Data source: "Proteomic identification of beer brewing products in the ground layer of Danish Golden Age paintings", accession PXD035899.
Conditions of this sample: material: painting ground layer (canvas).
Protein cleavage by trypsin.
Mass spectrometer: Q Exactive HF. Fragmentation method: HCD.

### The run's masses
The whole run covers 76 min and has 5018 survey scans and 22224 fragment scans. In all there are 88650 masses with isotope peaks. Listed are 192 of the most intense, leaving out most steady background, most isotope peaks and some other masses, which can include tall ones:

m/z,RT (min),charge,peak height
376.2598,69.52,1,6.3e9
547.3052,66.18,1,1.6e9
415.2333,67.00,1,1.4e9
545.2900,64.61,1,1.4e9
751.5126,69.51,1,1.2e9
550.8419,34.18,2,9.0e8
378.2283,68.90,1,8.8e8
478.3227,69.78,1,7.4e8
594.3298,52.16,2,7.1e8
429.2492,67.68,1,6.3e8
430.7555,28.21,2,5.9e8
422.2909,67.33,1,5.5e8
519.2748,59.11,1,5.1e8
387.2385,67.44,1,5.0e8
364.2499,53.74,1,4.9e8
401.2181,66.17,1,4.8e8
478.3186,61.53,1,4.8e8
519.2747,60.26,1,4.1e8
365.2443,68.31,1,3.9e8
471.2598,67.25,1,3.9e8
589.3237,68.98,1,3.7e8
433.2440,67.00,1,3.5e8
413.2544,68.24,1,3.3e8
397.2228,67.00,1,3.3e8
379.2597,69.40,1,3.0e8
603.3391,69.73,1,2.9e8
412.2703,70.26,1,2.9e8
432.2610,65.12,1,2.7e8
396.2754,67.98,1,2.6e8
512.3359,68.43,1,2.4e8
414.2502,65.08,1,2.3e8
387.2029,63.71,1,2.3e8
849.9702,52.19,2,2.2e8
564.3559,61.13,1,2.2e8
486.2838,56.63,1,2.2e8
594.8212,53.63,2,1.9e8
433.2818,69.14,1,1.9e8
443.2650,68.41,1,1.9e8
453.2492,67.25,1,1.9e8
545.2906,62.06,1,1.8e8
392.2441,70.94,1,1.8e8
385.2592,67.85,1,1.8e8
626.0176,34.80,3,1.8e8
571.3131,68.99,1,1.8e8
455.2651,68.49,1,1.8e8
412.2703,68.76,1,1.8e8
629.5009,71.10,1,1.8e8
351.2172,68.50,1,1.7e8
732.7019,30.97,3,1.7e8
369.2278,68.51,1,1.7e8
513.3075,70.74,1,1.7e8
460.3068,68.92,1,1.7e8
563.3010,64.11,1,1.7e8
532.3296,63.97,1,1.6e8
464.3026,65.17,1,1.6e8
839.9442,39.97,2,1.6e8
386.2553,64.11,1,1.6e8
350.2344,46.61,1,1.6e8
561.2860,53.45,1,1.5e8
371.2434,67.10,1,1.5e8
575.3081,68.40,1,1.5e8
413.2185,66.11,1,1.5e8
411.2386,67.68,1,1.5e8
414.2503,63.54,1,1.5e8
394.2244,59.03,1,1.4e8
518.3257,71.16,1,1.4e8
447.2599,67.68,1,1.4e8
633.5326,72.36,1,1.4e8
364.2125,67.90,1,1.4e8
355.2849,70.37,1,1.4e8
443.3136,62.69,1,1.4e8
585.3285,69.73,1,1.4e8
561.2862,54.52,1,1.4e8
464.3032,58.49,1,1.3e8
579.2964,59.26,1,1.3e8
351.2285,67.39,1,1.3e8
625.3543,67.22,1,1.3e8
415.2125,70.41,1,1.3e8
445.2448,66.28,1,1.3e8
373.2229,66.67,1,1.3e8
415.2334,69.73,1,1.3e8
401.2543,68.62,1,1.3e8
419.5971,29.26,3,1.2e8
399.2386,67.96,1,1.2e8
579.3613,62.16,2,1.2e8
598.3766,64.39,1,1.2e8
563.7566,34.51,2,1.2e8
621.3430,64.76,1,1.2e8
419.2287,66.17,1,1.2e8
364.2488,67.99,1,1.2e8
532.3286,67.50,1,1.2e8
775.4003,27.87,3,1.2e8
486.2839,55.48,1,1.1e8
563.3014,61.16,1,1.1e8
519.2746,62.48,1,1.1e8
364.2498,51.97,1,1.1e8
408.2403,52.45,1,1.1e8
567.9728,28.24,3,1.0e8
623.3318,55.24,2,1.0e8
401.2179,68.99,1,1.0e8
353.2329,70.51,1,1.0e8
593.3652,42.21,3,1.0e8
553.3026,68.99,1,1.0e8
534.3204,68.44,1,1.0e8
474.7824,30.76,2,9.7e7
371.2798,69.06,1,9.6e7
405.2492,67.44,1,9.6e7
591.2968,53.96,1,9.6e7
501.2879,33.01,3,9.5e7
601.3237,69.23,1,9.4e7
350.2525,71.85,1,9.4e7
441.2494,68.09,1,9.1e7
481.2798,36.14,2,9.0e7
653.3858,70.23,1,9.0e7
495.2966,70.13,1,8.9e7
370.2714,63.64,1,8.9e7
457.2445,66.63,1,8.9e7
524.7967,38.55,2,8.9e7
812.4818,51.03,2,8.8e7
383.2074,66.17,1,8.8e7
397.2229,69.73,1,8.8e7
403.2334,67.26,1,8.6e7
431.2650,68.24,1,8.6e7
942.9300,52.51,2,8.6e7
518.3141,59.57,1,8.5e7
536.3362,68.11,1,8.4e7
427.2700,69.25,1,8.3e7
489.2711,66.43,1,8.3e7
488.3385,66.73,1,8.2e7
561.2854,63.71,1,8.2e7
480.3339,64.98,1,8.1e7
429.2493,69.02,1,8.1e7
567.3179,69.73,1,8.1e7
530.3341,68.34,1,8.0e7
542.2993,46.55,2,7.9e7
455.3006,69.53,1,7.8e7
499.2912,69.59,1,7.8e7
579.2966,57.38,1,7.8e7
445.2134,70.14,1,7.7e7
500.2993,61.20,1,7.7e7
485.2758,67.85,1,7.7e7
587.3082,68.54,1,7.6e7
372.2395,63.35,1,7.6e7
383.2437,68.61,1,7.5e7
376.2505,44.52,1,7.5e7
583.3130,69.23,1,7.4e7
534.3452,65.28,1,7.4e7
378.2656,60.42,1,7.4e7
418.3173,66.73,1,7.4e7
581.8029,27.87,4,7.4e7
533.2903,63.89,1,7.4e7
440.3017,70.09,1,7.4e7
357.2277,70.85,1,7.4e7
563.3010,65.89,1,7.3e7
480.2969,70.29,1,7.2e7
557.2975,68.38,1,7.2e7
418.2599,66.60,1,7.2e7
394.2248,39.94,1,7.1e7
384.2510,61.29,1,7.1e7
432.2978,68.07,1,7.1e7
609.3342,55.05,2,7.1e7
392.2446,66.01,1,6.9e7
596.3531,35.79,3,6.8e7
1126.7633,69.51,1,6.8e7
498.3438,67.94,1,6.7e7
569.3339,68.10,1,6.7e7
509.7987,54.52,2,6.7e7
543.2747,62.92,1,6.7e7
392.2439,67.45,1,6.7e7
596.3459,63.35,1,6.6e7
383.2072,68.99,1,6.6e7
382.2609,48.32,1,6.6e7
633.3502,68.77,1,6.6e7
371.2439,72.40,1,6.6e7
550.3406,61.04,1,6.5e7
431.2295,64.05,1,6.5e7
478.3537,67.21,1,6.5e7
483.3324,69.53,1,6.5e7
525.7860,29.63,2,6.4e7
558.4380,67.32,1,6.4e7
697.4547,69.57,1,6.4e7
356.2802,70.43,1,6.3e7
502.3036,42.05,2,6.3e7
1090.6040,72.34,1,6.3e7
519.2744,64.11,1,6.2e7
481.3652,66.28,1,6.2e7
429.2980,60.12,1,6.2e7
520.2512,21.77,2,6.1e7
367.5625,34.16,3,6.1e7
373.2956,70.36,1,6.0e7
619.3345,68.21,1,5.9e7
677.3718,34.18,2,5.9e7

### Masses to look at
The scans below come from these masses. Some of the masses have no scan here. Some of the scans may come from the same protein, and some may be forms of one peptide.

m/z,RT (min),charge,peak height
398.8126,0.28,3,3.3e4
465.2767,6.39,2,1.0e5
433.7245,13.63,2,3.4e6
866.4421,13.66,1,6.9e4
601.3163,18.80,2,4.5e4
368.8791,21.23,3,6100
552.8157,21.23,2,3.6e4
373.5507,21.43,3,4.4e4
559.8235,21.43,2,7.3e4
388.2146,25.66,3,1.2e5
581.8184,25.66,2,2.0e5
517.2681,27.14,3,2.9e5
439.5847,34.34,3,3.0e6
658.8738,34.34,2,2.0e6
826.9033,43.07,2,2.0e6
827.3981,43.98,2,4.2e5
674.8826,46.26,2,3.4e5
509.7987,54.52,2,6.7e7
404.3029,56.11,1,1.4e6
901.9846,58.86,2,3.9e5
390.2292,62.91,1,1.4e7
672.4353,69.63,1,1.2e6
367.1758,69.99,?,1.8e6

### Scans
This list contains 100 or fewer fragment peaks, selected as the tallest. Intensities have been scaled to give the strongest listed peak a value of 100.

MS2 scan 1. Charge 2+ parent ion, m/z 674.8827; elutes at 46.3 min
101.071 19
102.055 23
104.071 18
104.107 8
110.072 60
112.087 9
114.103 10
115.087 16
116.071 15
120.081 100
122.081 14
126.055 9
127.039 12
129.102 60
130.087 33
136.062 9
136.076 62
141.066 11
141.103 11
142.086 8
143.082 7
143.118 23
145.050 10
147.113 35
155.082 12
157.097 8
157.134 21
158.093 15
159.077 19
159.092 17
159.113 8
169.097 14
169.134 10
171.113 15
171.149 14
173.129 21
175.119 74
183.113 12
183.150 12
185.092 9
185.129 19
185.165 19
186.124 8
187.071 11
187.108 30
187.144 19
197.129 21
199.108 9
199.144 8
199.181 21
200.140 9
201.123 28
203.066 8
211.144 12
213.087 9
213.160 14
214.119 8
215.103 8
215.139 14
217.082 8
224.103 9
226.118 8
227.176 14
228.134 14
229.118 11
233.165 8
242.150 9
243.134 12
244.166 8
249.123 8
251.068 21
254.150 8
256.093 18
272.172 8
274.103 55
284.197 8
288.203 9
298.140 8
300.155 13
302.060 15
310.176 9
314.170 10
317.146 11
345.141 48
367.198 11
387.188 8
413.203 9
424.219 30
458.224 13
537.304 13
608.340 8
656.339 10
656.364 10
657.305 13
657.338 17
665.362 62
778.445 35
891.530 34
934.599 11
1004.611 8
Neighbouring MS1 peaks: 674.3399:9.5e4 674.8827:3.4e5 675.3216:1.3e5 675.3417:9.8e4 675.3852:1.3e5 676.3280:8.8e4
Labelled peaks: 147.11 y1+, 310.18 y2+, 367.20 y3+, 424.22 y4+, 537.30 y5+, 608.34 y6+, 665.36 y7+, 778.45 y8+, 891.53 y9+, 1004.61 y10+, 159.08 b2+, 274.10 b3+, 345.14 b4+, 458.22 b5+, 129.10 y1-H2O+, 130.09 y1-NH3+, 141.07 b2-H2O+, 256.09 b3-H2O+, 317.15 a4+, 228.13 internal-IGG, 242.15 internal-LGA, 284.20 internal-LLG, 300.16 internal-DAI, 387.19 internal-SDAI, 136.08 imm Y
Plausible peptides:
#1 ASDAILLGAIGGYK 99%
From: 3-isopropylmalate dehydrogenase (LOC123064221, A0A077RNY6, Triticum aestivum)

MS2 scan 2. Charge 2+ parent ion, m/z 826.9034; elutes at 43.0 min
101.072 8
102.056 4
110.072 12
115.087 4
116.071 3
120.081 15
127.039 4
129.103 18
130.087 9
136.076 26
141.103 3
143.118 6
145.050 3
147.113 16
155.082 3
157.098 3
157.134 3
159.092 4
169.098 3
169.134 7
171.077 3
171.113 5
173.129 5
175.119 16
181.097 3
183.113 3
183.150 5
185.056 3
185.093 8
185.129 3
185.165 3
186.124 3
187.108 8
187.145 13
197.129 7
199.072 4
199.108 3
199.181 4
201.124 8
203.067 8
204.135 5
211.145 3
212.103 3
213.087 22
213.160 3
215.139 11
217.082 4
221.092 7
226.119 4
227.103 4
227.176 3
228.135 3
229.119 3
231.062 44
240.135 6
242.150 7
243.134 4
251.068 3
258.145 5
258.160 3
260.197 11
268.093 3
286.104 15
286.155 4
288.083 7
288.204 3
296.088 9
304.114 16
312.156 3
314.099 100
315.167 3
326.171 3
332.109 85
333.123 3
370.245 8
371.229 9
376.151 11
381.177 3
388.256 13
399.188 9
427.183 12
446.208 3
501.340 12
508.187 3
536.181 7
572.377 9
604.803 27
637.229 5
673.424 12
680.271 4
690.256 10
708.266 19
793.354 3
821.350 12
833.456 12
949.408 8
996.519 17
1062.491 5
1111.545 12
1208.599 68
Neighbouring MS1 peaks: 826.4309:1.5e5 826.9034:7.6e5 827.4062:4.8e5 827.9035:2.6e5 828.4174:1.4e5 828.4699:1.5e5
Labelled peaks: 147.11 y1+, 260.20 y2+, 388.26 y3+, 501.34 y4+, 572.38 y5+, 673.42 y6+, 833.46 y7+, 996.52 y8+, 1111.55 y9+, 1208.60 y10+, 604.80 y10++, 231.06 b2+, 332.11 b3+, 129.10 y1-H2O+, 130.09 y1-NH3+, 370.25 y3-H2O+, 371.23 y3-NH3+, 314.10 b3-H2O+, 427.18 b4-H2O+, 203.07 a2+, 304.11 a3+, 157.13 internal-AI-CO, 183.15 internal-LP-CO, 185.09 internal-PD-CO, 185.13 internal-AI, 187.15 internal-TL-CO, 197.13 internal-TL-H2O, 199.07 internal-DT-H2O, 211.15 internal-LP, 213.09 internal-PD, 215.14 internal-TL, 217.08 internal-DT, 242.15 internal-IQ, 326.17 internal-LPD, 333.12 internal-C(cam)TA, 376.15 internal-PDY, 446.21 internal-C(cam)TAI, 536.18 internal-PDYC(cam), 637.23 internal-PDYC(cam)T, 708.27 internal-PDYC(cam)TA, 101.07 imm Q, 136.08 imm Y
Plausible peptides:
#1 DDTLPDYC(cam)TAIQLK 99%
From: Protein VEL1 (VEL1, P53058, Saccharomyces cerevisiae)

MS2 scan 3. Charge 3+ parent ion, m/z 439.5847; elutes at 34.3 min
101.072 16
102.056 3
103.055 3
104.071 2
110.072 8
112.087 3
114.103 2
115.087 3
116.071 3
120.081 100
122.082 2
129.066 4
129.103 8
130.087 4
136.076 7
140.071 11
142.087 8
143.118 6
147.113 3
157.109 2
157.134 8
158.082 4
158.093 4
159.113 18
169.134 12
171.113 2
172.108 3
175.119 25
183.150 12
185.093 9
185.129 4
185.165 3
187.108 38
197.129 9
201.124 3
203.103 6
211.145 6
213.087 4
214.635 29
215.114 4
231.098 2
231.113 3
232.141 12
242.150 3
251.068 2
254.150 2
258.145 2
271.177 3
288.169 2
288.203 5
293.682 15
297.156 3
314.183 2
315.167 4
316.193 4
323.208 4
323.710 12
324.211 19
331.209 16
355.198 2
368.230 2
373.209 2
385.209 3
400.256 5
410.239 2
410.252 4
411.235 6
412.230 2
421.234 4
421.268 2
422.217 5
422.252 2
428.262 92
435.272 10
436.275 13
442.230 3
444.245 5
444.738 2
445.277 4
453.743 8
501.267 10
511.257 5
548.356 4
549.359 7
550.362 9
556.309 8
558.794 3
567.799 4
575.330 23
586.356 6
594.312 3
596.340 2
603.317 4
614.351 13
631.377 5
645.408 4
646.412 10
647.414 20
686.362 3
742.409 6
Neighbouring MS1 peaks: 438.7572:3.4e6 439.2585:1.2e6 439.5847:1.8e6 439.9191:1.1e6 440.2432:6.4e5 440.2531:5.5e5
Labelled peaks: 175.12 y1+, 232.14 y2+, 331.21 y3+, 428.26 y4+, 214.64 y4++, 575.33 y5+, 288.17 y5++, 187.11 b2+, 373.21 b3+, 444.25 b4+, 501.27 b5+, 614.35 b6+, 742.41 b7+, 157.11 y1-H2O+, 158.09 y1-NH3+, 215.11 y2-NH3+, 314.18 y3-NH3+, 410.25 y4-H2O+, 411.24 y4-NH3+, 686.36 y6-NH3+, 355.20 b3-H2O+, 596.34 b6-H2O+, 159.11 a2+, 586.36 a6+, 129.07 internal-AG, 143.12 internal-GL-CO, 169.13 internal-PV-CO, 171.11 internal-GL, 197.13 internal-PV, 242.15 internal-LQ, 254.15 internal-PVG, 258.15 internal-K(cm)A, 315.17 internal-K(cm)AG, 101.07 imm Q, 112.09 imm R-NH3, 120.08 imm F
Plausible peptides:
#1 SVK(cm)AGLQFPVGR 75%
From: Histone H2A.1 (H2A-9, P02275, Triticum aestivum) (or a close relative), if the peptide is right

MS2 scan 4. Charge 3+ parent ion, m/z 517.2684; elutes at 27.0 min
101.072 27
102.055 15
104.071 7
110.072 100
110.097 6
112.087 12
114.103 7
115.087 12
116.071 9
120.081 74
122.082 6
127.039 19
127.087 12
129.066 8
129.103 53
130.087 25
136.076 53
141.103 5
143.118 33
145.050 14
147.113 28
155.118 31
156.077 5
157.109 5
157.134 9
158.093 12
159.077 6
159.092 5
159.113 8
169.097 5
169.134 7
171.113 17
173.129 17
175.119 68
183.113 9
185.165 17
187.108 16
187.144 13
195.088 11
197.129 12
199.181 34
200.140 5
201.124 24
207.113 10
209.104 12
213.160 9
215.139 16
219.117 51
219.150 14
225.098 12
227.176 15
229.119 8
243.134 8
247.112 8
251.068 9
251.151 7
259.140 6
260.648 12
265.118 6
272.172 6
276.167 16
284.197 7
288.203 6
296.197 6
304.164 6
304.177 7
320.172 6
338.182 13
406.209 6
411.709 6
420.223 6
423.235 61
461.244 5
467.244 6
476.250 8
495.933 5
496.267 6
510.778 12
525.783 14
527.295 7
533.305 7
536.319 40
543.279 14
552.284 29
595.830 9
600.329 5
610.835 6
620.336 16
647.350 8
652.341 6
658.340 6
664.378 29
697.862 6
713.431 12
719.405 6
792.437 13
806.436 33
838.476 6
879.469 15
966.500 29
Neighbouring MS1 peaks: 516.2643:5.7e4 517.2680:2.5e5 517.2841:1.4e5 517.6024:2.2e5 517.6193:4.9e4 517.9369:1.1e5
Labelled peaks: 175.12 y1+, 276.17 y2+, 423.24 y3+, 536.32 y4+, 664.38 y5+, 792.44 y6+, 879.47 y7+, 966.50 y8+, 552.28 y9++, 652.34 y11++, 247.11 b2+, 157.11 y1-H2O+, 158.09 y1-NH3+, 259.14 y2-NH3+, 406.21 y3-NH3+, 647.35 y5-NH3+, 543.28 y9-H2O++, 183.11 b2-CH4SO+, 219.12 a2+, 495.93 p-CH4SO+++, 320.17 internal-SIH-H2O, 338.18 internal-SIH, 101.07 imm Q, 110.07 imm H, 112.09 imm R-NH3, 120.08 imm F, 496.27 p-CH4SO+++ isotope
Plausible peptides:
#1 M(ox)VSIHSSQQIFTR 99%
From: 40S ribosomal protein S25 (LOC123090517, W5EP45, Triticum aestivum)

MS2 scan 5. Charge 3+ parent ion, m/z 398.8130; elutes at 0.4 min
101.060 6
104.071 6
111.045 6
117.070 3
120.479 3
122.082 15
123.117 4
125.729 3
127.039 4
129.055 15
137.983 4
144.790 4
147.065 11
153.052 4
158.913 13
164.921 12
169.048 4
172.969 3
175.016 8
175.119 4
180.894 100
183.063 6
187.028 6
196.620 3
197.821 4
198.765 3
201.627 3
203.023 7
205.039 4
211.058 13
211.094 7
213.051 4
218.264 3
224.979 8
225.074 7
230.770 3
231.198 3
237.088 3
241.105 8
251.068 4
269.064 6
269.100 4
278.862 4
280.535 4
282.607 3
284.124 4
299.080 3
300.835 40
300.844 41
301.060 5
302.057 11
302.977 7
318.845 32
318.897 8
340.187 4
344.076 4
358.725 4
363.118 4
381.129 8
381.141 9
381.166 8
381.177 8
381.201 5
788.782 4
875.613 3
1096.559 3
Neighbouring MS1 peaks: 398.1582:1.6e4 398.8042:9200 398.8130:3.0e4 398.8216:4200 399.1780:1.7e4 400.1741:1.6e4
Labelled peaks: none made
Plausible peptides: unknown

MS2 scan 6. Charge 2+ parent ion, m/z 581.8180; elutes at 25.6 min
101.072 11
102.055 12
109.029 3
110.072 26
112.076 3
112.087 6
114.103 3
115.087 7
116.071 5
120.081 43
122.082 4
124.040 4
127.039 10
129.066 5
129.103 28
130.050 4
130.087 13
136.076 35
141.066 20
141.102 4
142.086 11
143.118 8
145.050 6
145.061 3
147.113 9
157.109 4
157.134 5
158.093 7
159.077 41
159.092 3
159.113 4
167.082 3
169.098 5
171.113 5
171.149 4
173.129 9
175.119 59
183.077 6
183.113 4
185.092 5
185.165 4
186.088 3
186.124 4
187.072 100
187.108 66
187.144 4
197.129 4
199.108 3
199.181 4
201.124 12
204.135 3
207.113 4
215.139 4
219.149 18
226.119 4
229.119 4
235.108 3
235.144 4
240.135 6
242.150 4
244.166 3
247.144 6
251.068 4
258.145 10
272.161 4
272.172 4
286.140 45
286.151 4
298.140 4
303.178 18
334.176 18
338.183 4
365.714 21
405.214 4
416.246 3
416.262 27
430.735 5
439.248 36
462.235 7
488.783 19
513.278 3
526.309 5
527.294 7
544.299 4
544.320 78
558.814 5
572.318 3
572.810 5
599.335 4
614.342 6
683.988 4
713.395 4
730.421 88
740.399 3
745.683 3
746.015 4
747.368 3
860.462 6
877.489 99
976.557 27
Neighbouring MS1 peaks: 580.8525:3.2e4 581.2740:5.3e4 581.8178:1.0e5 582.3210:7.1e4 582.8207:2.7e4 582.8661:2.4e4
Labelled peaks: 175.12 y1+, 303.18 y2+, 416.26 y3+, 544.32 y4+, 730.42 y5+, 365.71 y5++, 877.49 y6+, 439.25 y6++, 976.56 y7+, 488.78 y7++, 187.07 b2+, 286.14 b3+, 747.37 b6+, 157.11 y1-H2O+, 158.09 y1-NH3+, 286.15 y2-NH3+, 526.31 y4-H2O+, 527.29 y4-NH3+, 713.40 y5-NH3+, 544.30 y8-H2O++, 159.08 a2+, 258.15 a3+, 572.81 p-H2O++, 201.12 internal-EV-CO, 219.15 internal-VF-CO, 229.12 internal-EV, 242.15 internal-QL, 247.14 internal-VF, 334.18 internal-FK(cm), 462.24 internal-FK(cm)Q, 101.07 imm Q, 102.06 imm E, 112.09 imm R-NH3, 120.08 imm F
Plausible peptides:
#1 GEVFK(cm)QLQR 75%
From: Puroindoline-B (PINB, Q10464, Triticum aestivum), if the peptide is right

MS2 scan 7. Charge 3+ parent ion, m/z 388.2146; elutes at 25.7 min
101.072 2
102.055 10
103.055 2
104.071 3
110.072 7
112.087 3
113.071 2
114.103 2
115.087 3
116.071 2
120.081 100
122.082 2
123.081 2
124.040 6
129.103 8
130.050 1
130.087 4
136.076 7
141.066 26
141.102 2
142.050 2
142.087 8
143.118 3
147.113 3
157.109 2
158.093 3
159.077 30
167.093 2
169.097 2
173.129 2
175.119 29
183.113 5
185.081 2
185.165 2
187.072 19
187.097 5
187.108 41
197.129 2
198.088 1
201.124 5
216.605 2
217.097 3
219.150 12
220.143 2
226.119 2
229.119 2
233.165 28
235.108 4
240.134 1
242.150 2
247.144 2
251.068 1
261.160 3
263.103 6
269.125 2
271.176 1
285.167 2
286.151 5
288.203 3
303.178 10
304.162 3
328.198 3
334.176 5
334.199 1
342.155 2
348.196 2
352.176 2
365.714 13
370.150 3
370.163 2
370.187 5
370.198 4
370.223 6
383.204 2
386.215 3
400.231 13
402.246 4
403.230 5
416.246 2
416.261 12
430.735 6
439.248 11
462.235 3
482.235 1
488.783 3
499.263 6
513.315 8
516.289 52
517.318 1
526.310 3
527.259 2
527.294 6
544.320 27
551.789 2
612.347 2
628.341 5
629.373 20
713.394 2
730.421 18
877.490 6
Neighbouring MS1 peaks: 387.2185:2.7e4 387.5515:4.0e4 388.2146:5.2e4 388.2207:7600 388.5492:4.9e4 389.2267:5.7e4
Labelled peaks: 175.12 y1+, 303.18 y2+, 416.26 y3+, 544.32 y4+, 730.42 y5+, 365.71 y5++, 877.49 y6+, 439.25 y6++, 488.78 y7++, 187.07 b2+, 157.11 y1-H2O+, 158.09 y1-NH3+, 285.17 y2-H2O+, 286.15 y2-NH3+, 526.31 y4-H2O+, 527.29 y4-NH3+, 713.39 y5-NH3+, 159.08 a2+, 201.12 internal-EV-CO, 219.15 internal-VF-CO, 229.12 internal-EV, 242.15 internal-QL, 247.14 internal-VF, 334.18 internal-FK(cm), 462.24 internal-FK(cm)Q, 101.07 imm Q, 102.06 imm E, 112.09 imm R-NH3, 120.08 imm F
Plausible peptides:
#1 GEVFK(cm)QLQR 75%
From: Puroindoline-B (PINB, Q10464, Triticum aestivum), if the peptide is right

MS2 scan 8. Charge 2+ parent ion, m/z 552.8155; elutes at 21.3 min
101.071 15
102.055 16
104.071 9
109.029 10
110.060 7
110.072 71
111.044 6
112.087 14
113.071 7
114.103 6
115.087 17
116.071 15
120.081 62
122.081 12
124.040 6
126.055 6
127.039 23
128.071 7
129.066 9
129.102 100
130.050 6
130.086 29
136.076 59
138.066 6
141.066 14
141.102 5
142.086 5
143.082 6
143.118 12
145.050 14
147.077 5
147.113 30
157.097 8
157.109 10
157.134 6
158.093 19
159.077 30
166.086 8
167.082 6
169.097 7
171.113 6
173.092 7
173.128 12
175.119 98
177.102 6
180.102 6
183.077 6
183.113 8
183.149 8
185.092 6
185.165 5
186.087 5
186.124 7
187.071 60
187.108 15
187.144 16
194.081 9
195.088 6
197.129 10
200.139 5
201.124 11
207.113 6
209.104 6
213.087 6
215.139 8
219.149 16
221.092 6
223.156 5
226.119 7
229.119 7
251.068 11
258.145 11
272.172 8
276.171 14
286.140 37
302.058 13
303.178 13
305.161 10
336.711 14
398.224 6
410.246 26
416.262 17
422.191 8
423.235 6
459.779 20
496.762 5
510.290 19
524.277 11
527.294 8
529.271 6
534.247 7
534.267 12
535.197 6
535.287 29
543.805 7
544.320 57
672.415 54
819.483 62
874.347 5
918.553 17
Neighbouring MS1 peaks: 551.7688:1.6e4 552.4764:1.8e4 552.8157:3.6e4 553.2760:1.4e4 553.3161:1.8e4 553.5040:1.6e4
Labelled peaks: 175.12 y1+, 303.18 y2+, 416.26 y3+, 544.32 y4+, 672.42 y5+, 336.71 y5++, 819.48 y6+, 410.25 y6++, 918.55 y7+, 459.78 y7++, 187.07 b2+, 286.14 b3+, 157.11 y1-H2O+, 158.09 y1-NH3+, 527.29 y4-NH3+, 159.08 a2+, 258.15 a3+, 543.81 p-H2O++, 101.07 imm Q, 102.06 imm E, 112.09 imm R-NH3, 120.08 imm F
Plausible peptides:
#1 GEVFKQLQR 99%
From: Puroindoline-B (PINB, Q10464, Triticum aestivum)

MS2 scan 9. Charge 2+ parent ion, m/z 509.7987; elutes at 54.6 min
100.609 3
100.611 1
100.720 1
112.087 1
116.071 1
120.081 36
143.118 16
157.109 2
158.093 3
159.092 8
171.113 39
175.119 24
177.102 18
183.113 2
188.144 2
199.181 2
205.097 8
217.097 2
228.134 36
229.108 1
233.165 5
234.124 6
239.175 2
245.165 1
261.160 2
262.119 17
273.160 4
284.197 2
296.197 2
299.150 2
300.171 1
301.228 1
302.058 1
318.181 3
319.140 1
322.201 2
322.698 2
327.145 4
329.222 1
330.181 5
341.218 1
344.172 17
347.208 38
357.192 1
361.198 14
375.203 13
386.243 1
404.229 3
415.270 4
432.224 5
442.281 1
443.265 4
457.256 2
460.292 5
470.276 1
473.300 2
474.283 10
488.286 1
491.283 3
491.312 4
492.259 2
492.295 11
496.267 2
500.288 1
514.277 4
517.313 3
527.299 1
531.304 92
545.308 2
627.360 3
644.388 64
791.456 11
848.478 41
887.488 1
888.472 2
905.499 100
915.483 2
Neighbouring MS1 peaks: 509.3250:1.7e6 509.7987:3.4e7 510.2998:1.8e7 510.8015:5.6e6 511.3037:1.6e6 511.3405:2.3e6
Labelled peaks: 175.12 y1+, 361.20 y2+, 474.28 y3+, 531.30 y4+, 644.39 y5+, 322.70 y5++, 791.46 y6+, 848.48 y7+, 905.50 y8+, 171.11 b2+, 228.13 b3+, 375.20 b4+, 488.29 b5+, 545.31 b6+, 157.11 y1-H2O+, 158.09 y1-NH3+, 344.17 y2-NH3+, 457.26 y3-NH3+, 514.28 y4-NH3+, 627.36 y5-NH3+, 888.47 y8-NH3+, 357.19 b4-H2O+, 470.28 b5-H2O+, 527.30 b6-H2O+, 143.12 a2+, 347.21 a4+, 460.29 a5+, 517.31 a6+, 177.10 internal-GF-CO, 205.10 internal-GF, 233.17 internal-FL-CO, 261.16 internal-FL, 262.12 internal-GGF, 284.20 internal-LGI, 300.17 internal-IW, 318.18 internal-GFL, 112.09 imm R-NH3, 120.08 imm F, 159.09 imm W
Plausible peptides:
#1 LGGFLGIWR 99%
From: Puroindoline-B (PINB, Q10464, Triticum aestivum)

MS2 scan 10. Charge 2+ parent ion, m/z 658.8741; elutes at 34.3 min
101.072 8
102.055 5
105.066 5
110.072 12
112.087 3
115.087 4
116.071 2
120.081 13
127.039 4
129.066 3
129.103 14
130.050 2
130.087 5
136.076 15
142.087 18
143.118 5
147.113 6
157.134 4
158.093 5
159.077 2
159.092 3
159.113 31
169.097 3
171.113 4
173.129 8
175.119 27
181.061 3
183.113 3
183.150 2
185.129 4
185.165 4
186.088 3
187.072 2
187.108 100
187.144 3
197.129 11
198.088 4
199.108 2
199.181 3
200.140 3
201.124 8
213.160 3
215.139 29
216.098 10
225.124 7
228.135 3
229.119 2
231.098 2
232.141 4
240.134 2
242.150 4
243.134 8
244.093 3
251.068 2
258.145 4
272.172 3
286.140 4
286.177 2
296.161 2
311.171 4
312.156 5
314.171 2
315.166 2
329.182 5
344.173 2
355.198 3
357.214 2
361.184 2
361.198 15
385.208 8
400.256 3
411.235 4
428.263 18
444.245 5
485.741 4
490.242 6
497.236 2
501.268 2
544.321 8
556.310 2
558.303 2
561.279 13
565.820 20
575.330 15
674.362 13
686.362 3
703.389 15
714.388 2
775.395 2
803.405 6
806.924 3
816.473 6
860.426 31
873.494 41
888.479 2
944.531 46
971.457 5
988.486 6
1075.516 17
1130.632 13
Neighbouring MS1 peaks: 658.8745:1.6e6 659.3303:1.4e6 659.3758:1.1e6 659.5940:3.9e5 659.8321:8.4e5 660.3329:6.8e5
Labelled peaks: 175.12 y1+, 232.14 y2+, 428.26 y4+, 575.33 y5+, 703.39 y6+, 816.47 y7+, 873.49 y8+, 944.53 y9+, 1130.63 y10+, 565.82 y10++, 187.11 b2+, 444.25 b4+, 501.27 b5+, 158.09 y1-NH3+, 411.24 y4-NH3+, 558.30 y5-NH3+, 686.36 y6-NH3+, 169.10 b2-H2O+, 355.20 b3-H2O+, 159.11 a2+, 129.07 internal-AG, 143.12 internal-GL-CO, 171.11 internal-GL, 197.13 internal-PV, 242.15 internal-LQ, 258.15 internal-K(cm)A, 286.18 internal-VK(cm), 315.17 internal-K(cm)AG, 357.21 internal-VK(cm)A, 101.07 imm Q, 112.09 imm R-NH3, 120.08 imm F
Plausible peptides:
#1 SVK(cm)AGLQFPVGR 75%
From: Histone H2A.1 (H2A-9, P02275, Triticum aestivum) (or a close relative), if the peptide is right

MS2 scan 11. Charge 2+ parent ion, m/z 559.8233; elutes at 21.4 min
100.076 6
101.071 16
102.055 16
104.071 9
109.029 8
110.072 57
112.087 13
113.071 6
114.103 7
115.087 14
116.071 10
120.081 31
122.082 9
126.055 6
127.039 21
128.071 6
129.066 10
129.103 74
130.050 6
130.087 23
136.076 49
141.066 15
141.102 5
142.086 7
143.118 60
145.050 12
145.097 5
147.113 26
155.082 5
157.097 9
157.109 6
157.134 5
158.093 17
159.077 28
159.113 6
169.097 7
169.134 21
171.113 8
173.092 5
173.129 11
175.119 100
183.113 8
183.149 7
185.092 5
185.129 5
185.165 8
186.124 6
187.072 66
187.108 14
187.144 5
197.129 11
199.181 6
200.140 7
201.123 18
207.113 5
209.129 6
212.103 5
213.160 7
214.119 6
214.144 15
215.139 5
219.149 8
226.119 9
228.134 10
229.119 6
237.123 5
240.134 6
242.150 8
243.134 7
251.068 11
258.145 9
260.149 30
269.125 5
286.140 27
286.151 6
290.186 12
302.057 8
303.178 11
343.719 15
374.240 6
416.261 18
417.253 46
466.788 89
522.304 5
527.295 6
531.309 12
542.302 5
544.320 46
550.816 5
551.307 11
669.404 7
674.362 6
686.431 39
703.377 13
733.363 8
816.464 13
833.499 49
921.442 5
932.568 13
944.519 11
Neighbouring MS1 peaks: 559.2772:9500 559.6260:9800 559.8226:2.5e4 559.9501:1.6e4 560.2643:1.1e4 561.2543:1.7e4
Relative to scan 8, this peptide measures about 14.02 Da heavier. Recurring here: scan 8's b2+, b3+, y1+, y2+, y3+ and y4+. Moved by the same mass, divided by the ion's charge: that scan's y5+ to 686.43, y5++ to 343.72, y6+ to 833.50, y6++ to 417.25, y7+ to 932.57.
Labelled peaks: 175.12 y1+, 303.18 y2+, 416.26 y3+, 544.32 y4+, 686.43 y5+, 343.72 y5++, 833.50 y6+, 417.25 y6++, 932.57 y7+, 466.79 y7++, 531.31 y8++, 187.07 b2+, 286.14 b3+, 703.38 b6+, 816.46 b7+, 944.52 b8+, 157.11 y1-H2O+, 158.09 y1-NH3+, 286.15 y2-NH3+, 527.30 y4-NH3+, 669.40 y5-NH3+, 522.30 y8-H2O++, 159.08 a2+, 258.15 a3+, 550.82 p-H2O++, 551.31 p-NH3++, 201.12 internal-EV-CO, 229.12 internal-EV, 242.15 internal-QL, 290.19 internal-FK(me), 101.07 imm Q, 102.06 imm E, 112.09 imm R-NH3, 120.08 imm F
Plausible peptides:
#1 GEVFK(me)QLQR 90%
From: Puroindoline-B (PINB, Q10464, Triticum aestivum)

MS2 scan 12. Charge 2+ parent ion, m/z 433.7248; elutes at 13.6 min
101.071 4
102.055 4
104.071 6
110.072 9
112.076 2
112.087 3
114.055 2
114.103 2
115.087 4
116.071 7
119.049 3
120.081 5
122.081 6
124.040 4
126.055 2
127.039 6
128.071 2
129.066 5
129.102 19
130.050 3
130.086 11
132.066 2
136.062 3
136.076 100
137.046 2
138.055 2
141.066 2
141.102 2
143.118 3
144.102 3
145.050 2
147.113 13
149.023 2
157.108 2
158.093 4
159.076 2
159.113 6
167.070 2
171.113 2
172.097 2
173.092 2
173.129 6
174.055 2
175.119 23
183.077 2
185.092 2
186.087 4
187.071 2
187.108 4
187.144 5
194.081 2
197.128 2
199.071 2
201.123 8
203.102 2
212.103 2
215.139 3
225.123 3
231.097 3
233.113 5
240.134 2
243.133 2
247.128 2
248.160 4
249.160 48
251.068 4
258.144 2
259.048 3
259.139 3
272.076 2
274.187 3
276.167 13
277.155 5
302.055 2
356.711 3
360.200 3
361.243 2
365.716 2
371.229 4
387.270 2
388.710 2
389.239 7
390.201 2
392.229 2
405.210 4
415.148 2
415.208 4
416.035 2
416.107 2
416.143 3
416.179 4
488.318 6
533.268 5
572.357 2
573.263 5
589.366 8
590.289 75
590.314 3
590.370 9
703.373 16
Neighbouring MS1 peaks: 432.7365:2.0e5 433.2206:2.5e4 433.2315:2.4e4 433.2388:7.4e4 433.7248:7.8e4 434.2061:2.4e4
Labelled peaks: 175.12 y1+, 276.17 y2+, 405.21 y3+, 533.27 y4+, 590.29 y5+, 703.37 y6+, 277.16 b2+, 157.11 y1-H2O+, 158.09 y1-NH3+, 573.26 b5-H2O+, 249.16 a2+, 143.12 internal-LG-CO, 171.11 internal-LG, 186.09 internal-GQ, 203.10 internal-ET-CO, 231.10 internal-ET, 416.18 internal-GQET, 101.07 imm Q, 102.06 imm E, 112.09 imm R-NH3, 136.08 imm Y
Plausible peptides:
#1 YLGQETR 99%
From: Protein VEL1 (VEL1, P53058, Saccharomyces cerevisiae) (or a close relative)

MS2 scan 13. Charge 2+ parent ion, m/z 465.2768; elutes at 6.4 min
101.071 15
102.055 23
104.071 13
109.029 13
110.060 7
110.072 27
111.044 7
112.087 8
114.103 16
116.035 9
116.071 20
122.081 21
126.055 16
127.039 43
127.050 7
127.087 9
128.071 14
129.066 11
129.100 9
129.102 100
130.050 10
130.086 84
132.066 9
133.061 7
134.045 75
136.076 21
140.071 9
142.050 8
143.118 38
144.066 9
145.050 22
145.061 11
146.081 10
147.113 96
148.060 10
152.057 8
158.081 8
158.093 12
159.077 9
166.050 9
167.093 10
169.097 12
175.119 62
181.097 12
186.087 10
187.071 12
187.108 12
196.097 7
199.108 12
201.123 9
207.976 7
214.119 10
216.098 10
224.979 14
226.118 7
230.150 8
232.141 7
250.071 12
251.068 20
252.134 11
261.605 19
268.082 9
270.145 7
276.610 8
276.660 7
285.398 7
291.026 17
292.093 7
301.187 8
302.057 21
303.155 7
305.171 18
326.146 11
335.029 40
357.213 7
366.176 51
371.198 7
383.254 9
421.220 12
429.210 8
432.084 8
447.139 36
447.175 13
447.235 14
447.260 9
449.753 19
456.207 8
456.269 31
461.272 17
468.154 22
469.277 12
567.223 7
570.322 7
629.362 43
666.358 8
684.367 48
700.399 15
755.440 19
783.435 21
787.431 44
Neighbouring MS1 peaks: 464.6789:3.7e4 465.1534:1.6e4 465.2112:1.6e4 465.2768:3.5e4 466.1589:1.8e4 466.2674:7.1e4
Labelled peaks: 147.11 y1+, 461.27 y5+, 629.36 y7+, 700.40 y8+, 230.15 b2+, 301.19 b3+, 469.28 b5+, 570.32 b6+, 684.37 b8+, 783.44 b9+, 129.10 y1-H2O+, 130.09 y1-NH3+, 276.66 b6-H2O++, 305.17 b7-H2O++, 666.36 b8-H2O+, 755.44 a9+, 456.27 p-H2O++, 214.12 internal-GGV, 216.10 internal-TGG, 252.13 internal-TAP-H2O, 270.15 internal-TAP
Plausible peptides:
#1 KTAPATGGVK 98%
From: Core Histone H2A/H2B/H3 domain-containing protein (CFC21_068374, A0A9R1HB04, Triticum aestivum)

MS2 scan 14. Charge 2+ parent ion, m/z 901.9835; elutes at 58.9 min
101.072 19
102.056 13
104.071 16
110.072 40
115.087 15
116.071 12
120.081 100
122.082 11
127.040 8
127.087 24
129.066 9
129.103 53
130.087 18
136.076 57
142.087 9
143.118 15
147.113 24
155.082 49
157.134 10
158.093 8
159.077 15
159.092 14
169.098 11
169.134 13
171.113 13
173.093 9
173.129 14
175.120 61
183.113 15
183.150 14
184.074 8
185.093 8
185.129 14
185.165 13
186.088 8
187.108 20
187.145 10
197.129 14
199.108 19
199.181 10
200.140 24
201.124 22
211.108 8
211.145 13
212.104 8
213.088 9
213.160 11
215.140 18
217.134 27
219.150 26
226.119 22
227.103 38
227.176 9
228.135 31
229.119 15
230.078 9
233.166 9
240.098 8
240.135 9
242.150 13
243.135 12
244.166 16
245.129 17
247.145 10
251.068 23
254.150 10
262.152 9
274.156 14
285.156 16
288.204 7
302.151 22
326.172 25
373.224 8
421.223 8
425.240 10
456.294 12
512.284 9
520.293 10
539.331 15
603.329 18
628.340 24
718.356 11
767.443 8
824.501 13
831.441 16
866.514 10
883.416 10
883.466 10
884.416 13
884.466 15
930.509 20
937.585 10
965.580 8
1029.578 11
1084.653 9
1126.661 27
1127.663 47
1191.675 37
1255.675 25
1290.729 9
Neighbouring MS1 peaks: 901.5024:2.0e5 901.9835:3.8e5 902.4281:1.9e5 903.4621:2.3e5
Labelled peaks: 175.12 y1+, 288.20 y2+, 456.29 y4+, 603.33 y5+, 718.36 y6+, 831.44 y7+, 930.51 y8+, 1029.58 y9+, 1255.68 y11+, 628.34 y11++, 247.15 b2+, 158.09 y1-NH3+, 539.33 y5-CH4SO+, 767.44 y7-CH4SO+, 866.51 y8-CH4SO+, 965.58 y9-CH4SO+, 1191.68 y11-CH4SO+, 219.15 a2+, 102.06 imm E, 120.08 imm F
Plausible peptides:
#1 FVGPFPEVVLDM(ox)PALR 99%
From: Cell wall hydroxyproline-rich glycoprotein (TRAES_3BF054700010CFD_c1, A0A077RXM8, Triticum aestivum)

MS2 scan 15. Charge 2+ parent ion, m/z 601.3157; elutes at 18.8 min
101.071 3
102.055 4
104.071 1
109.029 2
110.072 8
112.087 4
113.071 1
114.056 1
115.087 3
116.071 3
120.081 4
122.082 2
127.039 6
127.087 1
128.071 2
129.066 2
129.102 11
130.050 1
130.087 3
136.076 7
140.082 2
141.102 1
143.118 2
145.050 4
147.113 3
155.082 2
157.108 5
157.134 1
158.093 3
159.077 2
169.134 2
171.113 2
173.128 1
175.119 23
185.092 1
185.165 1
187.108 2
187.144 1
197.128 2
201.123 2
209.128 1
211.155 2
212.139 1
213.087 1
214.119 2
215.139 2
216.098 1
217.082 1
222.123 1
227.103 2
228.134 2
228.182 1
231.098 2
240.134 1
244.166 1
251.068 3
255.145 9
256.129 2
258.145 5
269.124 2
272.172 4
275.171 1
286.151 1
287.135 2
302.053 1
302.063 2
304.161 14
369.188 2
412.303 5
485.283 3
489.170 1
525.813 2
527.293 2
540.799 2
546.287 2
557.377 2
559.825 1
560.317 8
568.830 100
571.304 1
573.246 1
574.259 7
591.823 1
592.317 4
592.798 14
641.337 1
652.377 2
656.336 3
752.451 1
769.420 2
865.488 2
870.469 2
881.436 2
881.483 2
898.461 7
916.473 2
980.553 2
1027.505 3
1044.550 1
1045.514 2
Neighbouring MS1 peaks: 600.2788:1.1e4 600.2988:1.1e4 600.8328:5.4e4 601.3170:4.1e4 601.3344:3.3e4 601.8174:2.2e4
Labelled peaks: 175.12 y1+, 304.16 y2+, 546.29 y4+, 916.47 y7+, 1045.51 y8+, 286.15 b2+, 527.29 b4+, 656.34 b5+, 898.46 b7+, 1027.51 b8+, 157.11 y1-H2O+, 158.09 y1-NH3+, 287.14 y2-NH3+, 269.12 b2-NH3+, 255.15 b4-H2O++, 881.44 b7-NH3+, 870.47 a7+, 592.80 p-NH3++, 101.07 imm Q, 102.06 imm E, 112.09 imm R-NH3
Plausible peptides:
#1 REIQEELER 98%
From: Structural maintenance of chromosomes protein 1 (SMC1, P32908, Saccharomyces cerevisiae)

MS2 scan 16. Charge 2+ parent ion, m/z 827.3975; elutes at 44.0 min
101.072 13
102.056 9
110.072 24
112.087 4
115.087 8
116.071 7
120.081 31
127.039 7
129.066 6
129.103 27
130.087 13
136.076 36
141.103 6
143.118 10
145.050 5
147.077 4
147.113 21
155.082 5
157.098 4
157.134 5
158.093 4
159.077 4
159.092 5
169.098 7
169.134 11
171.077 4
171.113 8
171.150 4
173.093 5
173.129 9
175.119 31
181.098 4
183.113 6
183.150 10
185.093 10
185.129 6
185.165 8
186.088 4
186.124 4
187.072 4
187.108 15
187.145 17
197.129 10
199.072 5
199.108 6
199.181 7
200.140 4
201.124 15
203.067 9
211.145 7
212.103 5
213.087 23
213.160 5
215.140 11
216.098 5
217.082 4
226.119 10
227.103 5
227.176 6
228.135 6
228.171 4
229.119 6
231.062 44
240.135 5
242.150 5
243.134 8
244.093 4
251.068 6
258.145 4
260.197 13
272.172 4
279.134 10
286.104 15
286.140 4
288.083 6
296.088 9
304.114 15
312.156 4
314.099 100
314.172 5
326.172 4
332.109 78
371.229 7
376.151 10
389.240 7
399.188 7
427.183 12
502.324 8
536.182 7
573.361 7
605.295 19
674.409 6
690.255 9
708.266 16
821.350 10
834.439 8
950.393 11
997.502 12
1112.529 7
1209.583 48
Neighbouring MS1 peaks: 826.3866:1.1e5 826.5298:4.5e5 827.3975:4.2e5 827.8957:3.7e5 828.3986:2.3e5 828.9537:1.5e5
Against scan 2, the neutral mass is about 0.99 Da heavier. The peaks in common include scan 2's b2+, b3+, y1+ and y2+. Shifted by that mass: scan 2's y3+ to 389.24, y4+ to 502.32, y5+ to 573.36, y6+ to 674.41, y7+ to 834.44.
Labelled peaks: 147.11 y1+, 260.20 y2+, 389.24 y3+, 502.32 y4+, 573.36 y5+, 674.41 y6+, 834.44 y7+, 997.50 y8+, 1112.53 y9+, 1209.58 y10+, 605.30 y10++, 231.06 b2+, 332.11 b3+, 129.10 y1-H2O+, 130.09 y1-NH3+, 371.23 y3-H2O+, 314.10 b3-H2O+, 427.18 b4-H2O+, 203.07 a2+, 304.11 a3+, 155.08 internal-TA-H2O, 157.13 internal-AI-CO, 173.09 internal-TA, 183.15 internal-LP-CO, 185.09 internal-PD-CO, 185.13 internal-AI, 187.15 internal-TL-CO, 197.13 internal-TL-H2O, 199.07 internal-DT-H2O, 211.15 internal-LP, 213.09 internal-PD, 215.14 internal-TL, 217.08 internal-DT, 243.13 internal-IQ(deam), 314.17 internal-AIQ(deam), 326.17 internal-LPD, 376.15 internal-PDY, 536.18 internal-PDYC(cam), 708.27 internal-PDYC(cam)TA, 136.08 imm Y
Plausible peptides:
#1 DDTLPDYC(cam)TAIQ(deam)LK 90%
From: Protein VEL1 (VEL1, P53058, Saccharomyces cerevisiae)

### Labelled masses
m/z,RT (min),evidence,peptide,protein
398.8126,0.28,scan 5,unassigned,-
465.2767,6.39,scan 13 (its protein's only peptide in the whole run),KTAPATGGVK,Core Histone H2A/H2B/H3 domain-containing protein (A0A9R1HB04) (rests on one peptide)
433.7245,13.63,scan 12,YLGQETR,VEL1 (or a close relative)
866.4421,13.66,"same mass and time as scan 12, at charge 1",YLGQETR,VEL1 (or a close relative)
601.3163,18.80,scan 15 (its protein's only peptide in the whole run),REIQEELER,SMC1 (rests on one peptide)
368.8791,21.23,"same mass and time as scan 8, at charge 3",GEVFKQLQR,PINB
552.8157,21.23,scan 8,GEVFKQLQR,PINB
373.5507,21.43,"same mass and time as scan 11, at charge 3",GEVFK(me)QLQR,PINB
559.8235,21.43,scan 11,GEVFK(me)QLQR,PINB
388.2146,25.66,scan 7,GEVFK(cm)QLQR (uncertain),"PINB, if the peptide is right"
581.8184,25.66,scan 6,GEVFK(cm)QLQR (uncertain),"PINB, if the peptide is right"
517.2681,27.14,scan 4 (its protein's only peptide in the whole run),M(ox)VSIHSSQQIFTR,40S ribosomal protein S25 (W5EP45) (rests on one peptide)
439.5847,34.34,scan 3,SVK(cm)AGLQFPVGR (uncertain),"H2A-9 (or a close relative), if the peptide is right"
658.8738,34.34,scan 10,SVK(cm)AGLQFPVGR (uncertain),"H2A-9 (or a close relative), if the peptide is right"
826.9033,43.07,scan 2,DDTLPDYC(cam)TAIQLK,VEL1
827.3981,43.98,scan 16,DDTLPDYC(cam)TAIQ(deam)LK,VEL1
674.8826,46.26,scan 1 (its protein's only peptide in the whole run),ASDAILLGAIGGYK,3-isopropylmalate dehydrogenase (A0A077RNY6) (rests on one peptide)
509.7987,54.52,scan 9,LGGFLGIWR,PINB
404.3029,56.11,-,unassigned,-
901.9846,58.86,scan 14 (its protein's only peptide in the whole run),FVGPFPEVVLDM(ox)PALR,Cell wall hydroxyproline-rich glycoprotein (A0A077RXM8) (rests on one peptide)
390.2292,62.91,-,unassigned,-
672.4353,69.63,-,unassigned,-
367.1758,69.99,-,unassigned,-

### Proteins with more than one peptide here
- Scans 2, 12 and 16: 2 peptides of Protein VEL1 (VEL1, P53058, Saccharomyces cerevisiae). These scans cover residues 74-80 and 183-196 of its 206 residues. 1 of the peptides could also come from a close relative.
- Scans 8, 9 and 11: 2 peptides of Puroindoline-B (PINB, Q10464, Triticum aestivum). These scans cover residues 109-126 of its 148 residues. Scans 6 and 7 may belong here too.